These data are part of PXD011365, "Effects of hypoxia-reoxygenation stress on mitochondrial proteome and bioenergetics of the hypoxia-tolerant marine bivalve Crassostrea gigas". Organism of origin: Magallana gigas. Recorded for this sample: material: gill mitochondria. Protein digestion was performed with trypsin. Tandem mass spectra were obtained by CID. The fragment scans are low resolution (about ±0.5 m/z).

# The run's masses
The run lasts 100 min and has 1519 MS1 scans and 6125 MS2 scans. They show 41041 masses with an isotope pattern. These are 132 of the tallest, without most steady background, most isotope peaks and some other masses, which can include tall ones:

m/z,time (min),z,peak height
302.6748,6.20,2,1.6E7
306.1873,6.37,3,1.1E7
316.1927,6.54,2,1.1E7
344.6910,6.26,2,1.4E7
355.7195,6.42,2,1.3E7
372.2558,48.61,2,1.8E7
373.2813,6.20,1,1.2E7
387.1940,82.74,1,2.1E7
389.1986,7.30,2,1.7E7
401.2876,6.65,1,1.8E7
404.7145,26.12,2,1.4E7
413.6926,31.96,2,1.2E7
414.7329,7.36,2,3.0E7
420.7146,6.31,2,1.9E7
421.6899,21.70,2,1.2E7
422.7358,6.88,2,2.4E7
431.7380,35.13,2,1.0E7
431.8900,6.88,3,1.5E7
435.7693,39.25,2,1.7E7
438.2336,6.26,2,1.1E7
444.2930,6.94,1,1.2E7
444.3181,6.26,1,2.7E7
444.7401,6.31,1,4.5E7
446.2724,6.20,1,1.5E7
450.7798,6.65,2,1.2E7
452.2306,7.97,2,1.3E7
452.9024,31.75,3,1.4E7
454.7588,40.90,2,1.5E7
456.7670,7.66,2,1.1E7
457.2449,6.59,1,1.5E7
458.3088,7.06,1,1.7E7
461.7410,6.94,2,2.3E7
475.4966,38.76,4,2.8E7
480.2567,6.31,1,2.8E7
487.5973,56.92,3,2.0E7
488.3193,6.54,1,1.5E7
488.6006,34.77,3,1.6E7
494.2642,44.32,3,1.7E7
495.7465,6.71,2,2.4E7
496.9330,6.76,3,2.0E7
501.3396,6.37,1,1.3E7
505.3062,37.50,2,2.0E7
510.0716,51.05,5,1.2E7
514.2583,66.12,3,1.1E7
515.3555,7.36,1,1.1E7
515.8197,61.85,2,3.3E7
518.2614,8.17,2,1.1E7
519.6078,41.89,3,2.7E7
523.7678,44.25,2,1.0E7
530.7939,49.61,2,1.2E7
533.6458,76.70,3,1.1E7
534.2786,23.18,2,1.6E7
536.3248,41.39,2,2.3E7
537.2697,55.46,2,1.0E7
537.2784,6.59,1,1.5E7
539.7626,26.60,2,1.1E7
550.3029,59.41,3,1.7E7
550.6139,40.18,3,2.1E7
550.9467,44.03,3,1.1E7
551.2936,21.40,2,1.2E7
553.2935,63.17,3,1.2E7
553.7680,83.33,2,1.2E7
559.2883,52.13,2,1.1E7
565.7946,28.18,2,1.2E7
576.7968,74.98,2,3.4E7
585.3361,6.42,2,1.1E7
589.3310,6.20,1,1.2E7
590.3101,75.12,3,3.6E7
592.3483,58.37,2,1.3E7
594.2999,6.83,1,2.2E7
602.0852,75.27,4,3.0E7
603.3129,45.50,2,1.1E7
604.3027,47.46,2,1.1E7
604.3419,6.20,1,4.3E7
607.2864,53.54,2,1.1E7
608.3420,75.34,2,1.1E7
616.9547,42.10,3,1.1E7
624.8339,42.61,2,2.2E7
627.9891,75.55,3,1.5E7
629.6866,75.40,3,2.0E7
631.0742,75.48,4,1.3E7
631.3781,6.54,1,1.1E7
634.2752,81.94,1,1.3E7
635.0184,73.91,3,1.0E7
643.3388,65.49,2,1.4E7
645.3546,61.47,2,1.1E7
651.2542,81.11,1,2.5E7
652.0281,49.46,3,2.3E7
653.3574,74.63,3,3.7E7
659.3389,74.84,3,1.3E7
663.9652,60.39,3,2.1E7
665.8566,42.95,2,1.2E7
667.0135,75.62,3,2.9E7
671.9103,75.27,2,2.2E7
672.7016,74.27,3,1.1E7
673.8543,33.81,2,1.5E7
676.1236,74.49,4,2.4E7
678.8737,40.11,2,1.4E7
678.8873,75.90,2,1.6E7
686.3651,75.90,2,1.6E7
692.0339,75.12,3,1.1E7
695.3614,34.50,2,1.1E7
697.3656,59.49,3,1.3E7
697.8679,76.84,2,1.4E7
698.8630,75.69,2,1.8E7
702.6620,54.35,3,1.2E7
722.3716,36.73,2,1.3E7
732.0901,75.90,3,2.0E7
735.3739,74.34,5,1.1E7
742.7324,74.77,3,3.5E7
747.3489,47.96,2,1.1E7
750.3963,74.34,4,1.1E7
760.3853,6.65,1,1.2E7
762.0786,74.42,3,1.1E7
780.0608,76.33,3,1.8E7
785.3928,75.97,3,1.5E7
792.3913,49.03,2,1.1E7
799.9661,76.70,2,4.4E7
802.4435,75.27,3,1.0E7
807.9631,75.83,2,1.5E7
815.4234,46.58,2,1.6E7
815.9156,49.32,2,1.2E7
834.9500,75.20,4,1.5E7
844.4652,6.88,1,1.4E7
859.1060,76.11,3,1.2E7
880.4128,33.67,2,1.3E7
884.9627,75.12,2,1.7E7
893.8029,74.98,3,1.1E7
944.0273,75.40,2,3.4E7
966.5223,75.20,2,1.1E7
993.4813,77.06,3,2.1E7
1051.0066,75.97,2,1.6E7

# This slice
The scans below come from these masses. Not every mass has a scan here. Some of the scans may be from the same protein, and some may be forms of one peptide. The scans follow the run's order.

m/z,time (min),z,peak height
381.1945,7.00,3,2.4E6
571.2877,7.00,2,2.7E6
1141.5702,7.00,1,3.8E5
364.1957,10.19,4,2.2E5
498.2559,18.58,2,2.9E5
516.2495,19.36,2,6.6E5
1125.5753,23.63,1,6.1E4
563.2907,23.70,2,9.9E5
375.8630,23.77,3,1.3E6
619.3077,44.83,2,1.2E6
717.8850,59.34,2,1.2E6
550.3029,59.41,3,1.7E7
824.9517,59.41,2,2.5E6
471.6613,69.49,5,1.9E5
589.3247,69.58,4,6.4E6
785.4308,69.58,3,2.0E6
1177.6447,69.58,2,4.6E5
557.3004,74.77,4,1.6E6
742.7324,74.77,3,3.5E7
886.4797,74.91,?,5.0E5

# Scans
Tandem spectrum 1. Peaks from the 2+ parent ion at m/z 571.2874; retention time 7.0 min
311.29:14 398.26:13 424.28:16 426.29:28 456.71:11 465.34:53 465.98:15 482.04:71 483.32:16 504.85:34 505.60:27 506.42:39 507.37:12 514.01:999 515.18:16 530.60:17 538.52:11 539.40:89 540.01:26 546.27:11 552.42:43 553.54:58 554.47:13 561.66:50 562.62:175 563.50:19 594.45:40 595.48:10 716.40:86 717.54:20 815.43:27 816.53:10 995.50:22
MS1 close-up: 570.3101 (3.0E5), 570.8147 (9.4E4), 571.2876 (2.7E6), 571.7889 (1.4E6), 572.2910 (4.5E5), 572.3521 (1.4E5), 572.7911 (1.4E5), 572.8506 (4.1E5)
Top candidate: DPNVHSM(ox)VVK
Match probability: 99%
Next best: nothing close
Ion assignments:
716.40 y6
815.43 y7
465.34 y8 2+
514.01 y9 2+
426.29 b4
995.50 b9
504.85 y9-H2O 2+
562.62 precursor-H2O 2+
717.54 y6 13C
816.53 y7 13C

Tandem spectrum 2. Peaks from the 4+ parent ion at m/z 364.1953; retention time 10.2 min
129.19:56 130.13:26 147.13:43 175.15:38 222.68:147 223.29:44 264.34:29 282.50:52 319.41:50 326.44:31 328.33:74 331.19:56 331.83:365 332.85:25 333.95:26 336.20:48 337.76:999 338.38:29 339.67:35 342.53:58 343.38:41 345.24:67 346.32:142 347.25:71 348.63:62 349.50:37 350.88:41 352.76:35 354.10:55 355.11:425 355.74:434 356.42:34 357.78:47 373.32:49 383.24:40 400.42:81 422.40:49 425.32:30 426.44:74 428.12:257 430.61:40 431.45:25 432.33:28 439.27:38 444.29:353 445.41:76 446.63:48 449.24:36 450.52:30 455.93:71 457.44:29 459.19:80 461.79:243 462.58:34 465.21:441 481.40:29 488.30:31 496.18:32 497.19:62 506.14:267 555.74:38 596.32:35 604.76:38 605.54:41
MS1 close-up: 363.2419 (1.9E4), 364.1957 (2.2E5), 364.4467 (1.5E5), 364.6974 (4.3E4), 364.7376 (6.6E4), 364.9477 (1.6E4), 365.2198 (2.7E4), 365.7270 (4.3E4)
Top candidate: ATRDPNVHSMVVK
Match probability: 99%
Next best: nothing close
Ion assignments:
147.13 y1
345.24 y3
400.42 y7 2+
506.14 y9 2+
337.76 y9 3+
428.12 y11 3+
461.79 y12 3+
444.29 b4
222.68 b4 2+
459.19 y4-NH3
445.41 b4 13C

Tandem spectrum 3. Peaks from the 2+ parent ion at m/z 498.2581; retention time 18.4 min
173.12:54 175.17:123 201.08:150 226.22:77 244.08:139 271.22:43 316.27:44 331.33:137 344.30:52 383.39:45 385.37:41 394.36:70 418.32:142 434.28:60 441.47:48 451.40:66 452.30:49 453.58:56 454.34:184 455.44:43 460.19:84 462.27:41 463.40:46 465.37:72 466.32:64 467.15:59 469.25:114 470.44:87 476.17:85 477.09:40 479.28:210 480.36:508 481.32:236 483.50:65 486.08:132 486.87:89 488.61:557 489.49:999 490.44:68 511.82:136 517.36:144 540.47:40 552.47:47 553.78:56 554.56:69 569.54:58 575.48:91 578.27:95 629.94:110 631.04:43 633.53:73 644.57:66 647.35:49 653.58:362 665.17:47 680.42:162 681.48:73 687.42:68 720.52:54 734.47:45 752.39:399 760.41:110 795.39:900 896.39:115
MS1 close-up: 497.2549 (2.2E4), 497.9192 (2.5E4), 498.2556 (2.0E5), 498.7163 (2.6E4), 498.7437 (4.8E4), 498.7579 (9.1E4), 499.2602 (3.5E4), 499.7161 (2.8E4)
Top candidate: VTDYVSSPK
Match probability: 99%
Next best: nothing close
Ion assignments:
244.08 y2
331.33 y3
418.32 y4
517.36 y5
680.42 y6
795.39 y7
896.39 y8
201.08 b2
316.27 b3
479.28 b4
578.27 b5
752.39 b7
226.22 y2-H2O
647.35 b6-H2O
734.47 b7-H2O
173.12 a2
489.49 precursor-H2O 2+
681.48 y6 13C

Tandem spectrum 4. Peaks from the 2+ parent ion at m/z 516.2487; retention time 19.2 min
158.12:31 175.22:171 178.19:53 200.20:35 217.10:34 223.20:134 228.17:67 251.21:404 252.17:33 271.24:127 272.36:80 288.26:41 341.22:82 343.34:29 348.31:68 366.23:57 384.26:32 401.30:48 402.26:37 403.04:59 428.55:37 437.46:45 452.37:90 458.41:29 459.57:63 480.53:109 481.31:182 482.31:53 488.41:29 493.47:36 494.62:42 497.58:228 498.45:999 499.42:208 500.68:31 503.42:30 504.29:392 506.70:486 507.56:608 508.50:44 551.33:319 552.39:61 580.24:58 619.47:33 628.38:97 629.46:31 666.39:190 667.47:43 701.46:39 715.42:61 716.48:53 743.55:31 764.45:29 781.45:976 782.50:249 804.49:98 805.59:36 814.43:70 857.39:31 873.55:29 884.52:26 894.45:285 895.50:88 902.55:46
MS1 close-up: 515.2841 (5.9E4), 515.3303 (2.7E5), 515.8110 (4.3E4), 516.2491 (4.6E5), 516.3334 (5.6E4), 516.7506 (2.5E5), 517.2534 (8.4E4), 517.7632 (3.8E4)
Top candidate: HLDDVYNR
Match probability: 99%
Next best: nothing close
Ion assignments:
175.22 y1
452.37 y3
551.33 y4
666.39 y5
781.45 y6
894.45 y7
251.21 b2
366.23 b3
481.31 b4
743.55 b6
857.39 b7
271.24 y2-H2O
764.45 y6-NH3
348.31 b3-H2O
223.20 a2
715.42 a6
507.56 precursor-H2O 2+
482.31 b4 13C
667.47 y5 13C
782.50 y6 13C
895.50 y7 13C

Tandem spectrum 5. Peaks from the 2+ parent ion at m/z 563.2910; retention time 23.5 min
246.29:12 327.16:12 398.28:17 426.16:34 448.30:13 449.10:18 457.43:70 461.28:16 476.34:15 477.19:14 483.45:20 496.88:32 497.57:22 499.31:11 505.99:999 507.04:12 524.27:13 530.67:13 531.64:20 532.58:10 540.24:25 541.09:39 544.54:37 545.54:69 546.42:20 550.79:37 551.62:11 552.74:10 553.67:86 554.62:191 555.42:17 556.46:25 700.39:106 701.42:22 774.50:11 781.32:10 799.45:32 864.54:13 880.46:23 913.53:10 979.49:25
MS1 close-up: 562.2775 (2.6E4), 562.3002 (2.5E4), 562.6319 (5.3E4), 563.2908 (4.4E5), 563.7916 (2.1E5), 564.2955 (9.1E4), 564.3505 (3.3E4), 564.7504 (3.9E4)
Relative to scan 1, the neutral mass is about 15.99 Da lighter. Shared peaks include scan 1's b4. Moved by the same mass, divided by the ion's charge: scan 1's b9 to 979.49, y6 to 700.39, y7 to 799.45, y8 2+ to 457.43, y9 2+ to 505.99.
Top candidate: DPNVHSMVVK
Match probability: 99%
Next best: nothing close
Ion assignments:
476.34 y4
700.39 y6
799.45 y7
457.43 y8 2+
505.99 y9 2+
426.16 b4
880.46 b8
979.49 b9
496.88 y9-H2O 2+
554.62 precursor-H2O 2+
701.42 y6 13C

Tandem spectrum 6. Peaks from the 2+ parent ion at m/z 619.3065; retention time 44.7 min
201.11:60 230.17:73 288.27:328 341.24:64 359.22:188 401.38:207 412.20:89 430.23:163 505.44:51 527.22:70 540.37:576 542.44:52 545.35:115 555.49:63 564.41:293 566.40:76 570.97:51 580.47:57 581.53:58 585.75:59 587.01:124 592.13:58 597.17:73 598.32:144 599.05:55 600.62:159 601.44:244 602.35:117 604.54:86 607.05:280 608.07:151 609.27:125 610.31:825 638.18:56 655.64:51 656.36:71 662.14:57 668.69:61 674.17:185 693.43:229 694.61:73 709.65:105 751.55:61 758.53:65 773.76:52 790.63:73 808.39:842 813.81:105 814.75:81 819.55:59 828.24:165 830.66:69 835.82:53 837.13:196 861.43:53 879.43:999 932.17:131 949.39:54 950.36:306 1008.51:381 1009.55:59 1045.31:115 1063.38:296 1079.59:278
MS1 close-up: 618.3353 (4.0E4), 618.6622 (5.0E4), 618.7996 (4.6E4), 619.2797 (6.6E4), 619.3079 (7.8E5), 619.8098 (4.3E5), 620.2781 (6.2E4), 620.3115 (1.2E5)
Top candidate: SAAEADEYLLR
Match probability: 99%
Next best: nothing close
Ion assignments:
288.27 y2
401.38 y3
564.41 y4
693.43 y5
808.39 y6
879.43 y7
1008.51 y8
1079.59 y9
540.37 y9 2+
230.17 b3
359.22 b4
430.23 b5
545.35 b6
674.17 b7
837.13 b8
950.36 b9
1063.38 b10
861.43 y7-H2O
341.24 b4-H2O
412.20 b5-H2O
527.22 b6-H2O
656.36 b7-H2O
610.31 precursor-H2O 2+
694.61 y5 13C
1009.55 y8 13C

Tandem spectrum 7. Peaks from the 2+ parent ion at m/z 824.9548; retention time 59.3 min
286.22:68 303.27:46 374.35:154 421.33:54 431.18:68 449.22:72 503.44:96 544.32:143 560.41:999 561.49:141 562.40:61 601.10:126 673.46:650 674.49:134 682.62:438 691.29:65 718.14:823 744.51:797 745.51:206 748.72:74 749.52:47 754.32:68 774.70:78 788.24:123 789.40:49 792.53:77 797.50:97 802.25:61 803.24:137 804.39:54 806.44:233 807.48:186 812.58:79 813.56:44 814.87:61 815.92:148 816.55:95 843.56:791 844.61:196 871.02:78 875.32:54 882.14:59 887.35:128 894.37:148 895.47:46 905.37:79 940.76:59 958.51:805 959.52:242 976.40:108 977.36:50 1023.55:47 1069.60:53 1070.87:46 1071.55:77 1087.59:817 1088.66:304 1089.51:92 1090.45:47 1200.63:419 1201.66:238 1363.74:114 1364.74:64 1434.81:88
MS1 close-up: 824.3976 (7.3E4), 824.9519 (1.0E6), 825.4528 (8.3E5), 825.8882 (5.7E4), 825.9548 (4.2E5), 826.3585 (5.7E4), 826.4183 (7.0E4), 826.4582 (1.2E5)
Top candidate: TLAYLEDVAIGEAKR
Match probability: 99%
Next best: nothing close
Ion assignments:
303.27 y2
374.35 y3
503.44 y4
560.41 y5
673.46 y6
744.51 y7
843.56 y8
958.51 y9
1087.59 y10
1200.63 y11
601.10 y11 2+
1363.74 y12
682.62 y12 2+
1434.81 y13
718.14 y13 2+
774.70 y14 2+
449.22 b4
562.40 b5
691.29 b6
806.44 b7
905.37 b8
1069.60 y10-H2O
431.18 b4-H2O
544.32 b5-H2O
1071.55 b10-H2O
421.33 a4
815.92 precursor-H2O 2+
561.49 y5 13C
674.49 y6 13C
745.51 y7 13C
844.61 y8 13C
959.52 y9 13C
1088.66 y10 13C
1201.66 y11 13C
1364.74 y12 13C

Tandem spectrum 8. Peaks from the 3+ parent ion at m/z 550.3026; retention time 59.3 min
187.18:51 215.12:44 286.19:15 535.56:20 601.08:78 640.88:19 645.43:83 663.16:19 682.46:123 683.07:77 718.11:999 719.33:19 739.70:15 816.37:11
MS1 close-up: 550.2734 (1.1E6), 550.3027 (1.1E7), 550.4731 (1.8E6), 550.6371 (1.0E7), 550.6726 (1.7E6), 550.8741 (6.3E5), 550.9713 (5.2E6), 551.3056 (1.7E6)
Same neutral mass as scan 7, in a different charge state and at about the same time. The peaks in common include that scan's y11 2+, y12 2+ and y13 2+.
Top candidate: TLAYLEDVAIGEAKR
Match probability: 90%
Next best: nothing close
Ion assignments:
601.08 y11 2+
682.46 y12 2+
718.11 y13 2+
215.12 b2
535.56 y10-H2O 2+
187.18 a2

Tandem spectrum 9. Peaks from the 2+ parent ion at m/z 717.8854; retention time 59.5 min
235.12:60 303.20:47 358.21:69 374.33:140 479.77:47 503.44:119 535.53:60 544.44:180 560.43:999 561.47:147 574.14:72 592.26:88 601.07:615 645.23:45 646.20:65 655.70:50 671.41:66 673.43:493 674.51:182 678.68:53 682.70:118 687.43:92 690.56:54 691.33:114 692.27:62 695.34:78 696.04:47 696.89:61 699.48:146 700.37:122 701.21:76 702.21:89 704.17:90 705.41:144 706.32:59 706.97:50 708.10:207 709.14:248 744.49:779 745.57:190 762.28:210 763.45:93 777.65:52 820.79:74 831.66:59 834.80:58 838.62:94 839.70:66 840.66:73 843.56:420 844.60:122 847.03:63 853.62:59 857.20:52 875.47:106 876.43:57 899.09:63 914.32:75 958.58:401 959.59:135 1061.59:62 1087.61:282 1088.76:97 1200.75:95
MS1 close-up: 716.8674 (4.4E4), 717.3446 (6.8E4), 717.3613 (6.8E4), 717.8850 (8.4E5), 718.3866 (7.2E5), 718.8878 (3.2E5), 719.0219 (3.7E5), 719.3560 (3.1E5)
Compared with scan 7, the neutral mass is about 214.14 Da lighter. Recurring here: scan 7's y6, y7, y8, y9, y10, y11, y11 2+ and y12 2+. Shifted by that mass: that scan's b4 to 235.12 (b2 here), b7 to 592.26 (b5 here), b8 to 691.33 (b6 here).
Top candidate: AYLEDVAIGEAKR
Match probability: 99%
Next best: nothing close
Ion assignments:
303.20 y2
374.33 y3
503.44 y4
560.43 y5
673.43 y6
744.49 y7
843.56 y8
958.58 y9
479.77 y9 2+
1087.61 y10
544.44 y10 2+
1200.75 y11
601.07 y11 2+
682.70 y12 2+
235.12 b2
592.26 b5
691.33 b6
762.28 b7
875.47 b8
1061.59 b10
709.14 precursor-H2O 2+
561.47 y5 13C
674.51 y6 13C
692.27 b6 13C
745.57 y7 13C
763.45 b7 13C
844.60 y8 13C
876.43 b8 13C
959.59 y9 13C
1088.76 y10 13C

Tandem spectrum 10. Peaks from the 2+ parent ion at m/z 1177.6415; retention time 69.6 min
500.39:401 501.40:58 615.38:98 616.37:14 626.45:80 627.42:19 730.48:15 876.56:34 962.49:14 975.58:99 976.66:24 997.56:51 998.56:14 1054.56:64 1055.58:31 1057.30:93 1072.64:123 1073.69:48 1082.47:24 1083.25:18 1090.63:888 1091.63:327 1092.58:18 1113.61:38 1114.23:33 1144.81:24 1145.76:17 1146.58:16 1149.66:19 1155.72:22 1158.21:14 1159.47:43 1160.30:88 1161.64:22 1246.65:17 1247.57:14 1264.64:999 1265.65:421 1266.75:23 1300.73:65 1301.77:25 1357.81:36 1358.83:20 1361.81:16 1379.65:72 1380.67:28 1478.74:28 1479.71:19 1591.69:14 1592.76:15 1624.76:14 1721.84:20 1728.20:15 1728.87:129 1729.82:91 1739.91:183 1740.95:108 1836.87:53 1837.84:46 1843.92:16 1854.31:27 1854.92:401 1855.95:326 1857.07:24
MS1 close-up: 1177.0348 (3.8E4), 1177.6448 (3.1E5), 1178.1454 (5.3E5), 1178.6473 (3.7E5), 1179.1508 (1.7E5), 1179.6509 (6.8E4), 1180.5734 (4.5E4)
Top candidate: KLGLVDHLVDPLGPGIDDPEVR
Match probability: 99%
Next best: nothing close
Ion assignments:
500.39 y4
615.38 y5
997.56 y9
1054.56 y10
1264.64 y12
1379.65 y13
1478.74 y14
1728.87 y16
1057.30 y20 2+
1113.61 y21 2+
626.45 b6
876.56 b8
975.58 b9
1090.63 b10
1300.73 b12
1357.81 b13
1739.91 b17
1854.92 b18
1246.65 y12-H2O
1072.64 b10-H2O
1721.84 b17-H2O
1836.87 b18-H2O
501.40 y4 13C
616.37 y5 13C
627.42 b6 13C
976.66 b9 13C
998.56 y9 13C
1055.58 y10 13C
1091.63 b10 13C
1265.65 y12 13C
1301.77 b12 13C
1358.83 b13 13C
1380.67 y13 13C
1479.71 y14 13C
1729.82 y16 13C
1740.95 b17 13C
1837.84 b18-H2O 13C
1855.95 b18 13C

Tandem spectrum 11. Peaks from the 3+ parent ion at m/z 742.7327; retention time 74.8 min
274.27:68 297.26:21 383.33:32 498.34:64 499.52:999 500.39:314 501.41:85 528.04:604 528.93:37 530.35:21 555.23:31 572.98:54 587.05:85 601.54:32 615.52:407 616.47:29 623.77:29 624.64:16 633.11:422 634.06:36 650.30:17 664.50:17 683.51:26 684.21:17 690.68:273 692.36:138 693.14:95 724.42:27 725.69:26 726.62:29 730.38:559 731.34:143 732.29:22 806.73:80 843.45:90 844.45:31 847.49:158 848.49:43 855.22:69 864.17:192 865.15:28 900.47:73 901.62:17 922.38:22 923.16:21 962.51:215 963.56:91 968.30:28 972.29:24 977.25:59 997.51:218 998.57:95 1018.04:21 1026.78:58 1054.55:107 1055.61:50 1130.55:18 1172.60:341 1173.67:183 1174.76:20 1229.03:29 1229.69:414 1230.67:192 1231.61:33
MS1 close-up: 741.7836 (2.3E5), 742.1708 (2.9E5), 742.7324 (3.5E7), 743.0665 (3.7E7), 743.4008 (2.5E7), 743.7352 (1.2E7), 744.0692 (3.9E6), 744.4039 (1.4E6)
Compared with scan 10, this peptide measures about 128.09 Da lighter. Shared peaks include that scan's y9 and y10. Moved by the same mass: that scan's b6 to 498.34 (b5 here), b9 to 847.49 (b8 here), b10 to 962.51 (b9 here), b12 to 1172.60 (b11 here), b13 to 1229.69 (b12 here).
Top candidate: LGLVDHLVDPLGPGIDDPEVR
Match probability: 99%
Next best: nothing close
Ion assignments:
274.27 y2
730.38 y6
843.45 y7
900.47 y8
997.51 y9
499.52 y9 2+
1054.55 y10
528.04 y10 2+
633.11 y12 2+
690.68 y13 2+
383.33 b4
498.34 b5
847.49 b8
962.51 b9
530.35 b10 2+
1172.60 b11
587.05 b11 2+
1229.69 b12
692.36 b14 2+
806.73 b16 2+
864.17 b17 2+
977.25 b19 2+
1026.78 b20 2+
683.51 b14-H2O 2+
731.34 y6 13C
844.45 y7 13C
848.49 b8 13C
901.62 y8 13C
963.56 b9 13C
998.57 y9 13C
1055.61 y10 13C
1173.67 b11 13C
1230.67 b12 13C

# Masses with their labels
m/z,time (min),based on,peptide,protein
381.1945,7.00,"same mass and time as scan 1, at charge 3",DPNVHSM(ox)VVK,"Trifunctional enzyme subunit alpha, mitochondrial (K1QSX8)"
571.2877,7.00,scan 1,DPNVHSM(ox)VVK,"Trifunctional enzyme subunit alpha, mitochondrial (K1QSX8)"
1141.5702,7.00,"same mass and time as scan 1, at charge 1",DPNVHSM(ox)VVK,"Trifunctional enzyme subunit alpha, mitochondrial (K1QSX8)"
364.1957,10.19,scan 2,ATRDPNVHSMVVK,"Trifunctional enzyme subunit alpha, mitochondrial (K1QSX8)"
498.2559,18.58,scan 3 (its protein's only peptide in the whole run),VTDYVSSPK,ELMO domain-containing protein (A0A8W8JMF7) (rests on one peptide)
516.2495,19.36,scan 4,HLDDVYNR,DZIP3-like HEPN domain-containing protein (A0A8W8JX10)
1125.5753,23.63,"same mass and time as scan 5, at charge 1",DPNVHSMVVK,"Trifunctional enzyme subunit alpha, mitochondrial (K1QSX8)"
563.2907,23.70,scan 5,DPNVHSMVVK,"Trifunctional enzyme subunit alpha, mitochondrial (K1QSX8)"
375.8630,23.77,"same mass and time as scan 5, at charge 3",DPNVHSMVVK,"Trifunctional enzyme subunit alpha, mitochondrial (K1QSX8)"
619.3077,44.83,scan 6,SAAEADEYLLR,DZIP3-like HEPN domain-containing protein (A0A8W8JX10)
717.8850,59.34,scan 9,AYLEDVAIGEAKR,"Trifunctional enzyme subunit alpha, mitochondrial (K1QSX8)"
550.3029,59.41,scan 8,TLAYLEDVAIGEAKR,"Trifunctional enzyme subunit alpha, mitochondrial (K1QSX8)"
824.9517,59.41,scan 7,TLAYLEDVAIGEAKR,"Trifunctional enzyme subunit alpha, mitochondrial (K1QSX8)"
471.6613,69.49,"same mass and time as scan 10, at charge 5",KLGLVDHLVDPLGPGIDDPEVR,"Trifunctional enzyme subunit alpha, mitochondrial (K1QSX8)"
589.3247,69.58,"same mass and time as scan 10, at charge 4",KLGLVDHLVDPLGPGIDDPEVR,"Trifunctional enzyme subunit alpha, mitochondrial (K1QSX8)"
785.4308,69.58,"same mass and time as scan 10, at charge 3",KLGLVDHLVDPLGPGIDDPEVR,"Trifunctional enzyme subunit alpha, mitochondrial (K1QSX8)"
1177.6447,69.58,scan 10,KLGLVDHLVDPLGPGIDDPEVR,"Trifunctional enzyme subunit alpha, mitochondrial (K1QSX8)"
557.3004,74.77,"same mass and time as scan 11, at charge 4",LGLVDHLVDPLGPGIDDPEVR,"Trifunctional enzyme subunit alpha, mitochondrial (K1QSX8)"
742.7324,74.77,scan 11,LGLVDHLVDPLGPGIDDPEVR,"Trifunctional enzyme subunit alpha, mitochondrial (K1QSX8)"
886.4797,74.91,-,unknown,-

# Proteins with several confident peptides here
- Scans 1, 2, 5, 7, 8, 9, 10 and 11: 6 peptides of Trifunctional enzyme subunit alpha, mitochondrial (CGI_10023439, K1QSX8, Magallana gigas). These scans cover residues 1455-1467 and 1590-1626 of its 2143 residues.
- Scans 4 and 6: 2 peptides of DZIP3-like HEPN domain-containing protein (A0A8W8JX10, Magallana gigas). These scans cover residues 400-407 and 742-752 of its 835 residues.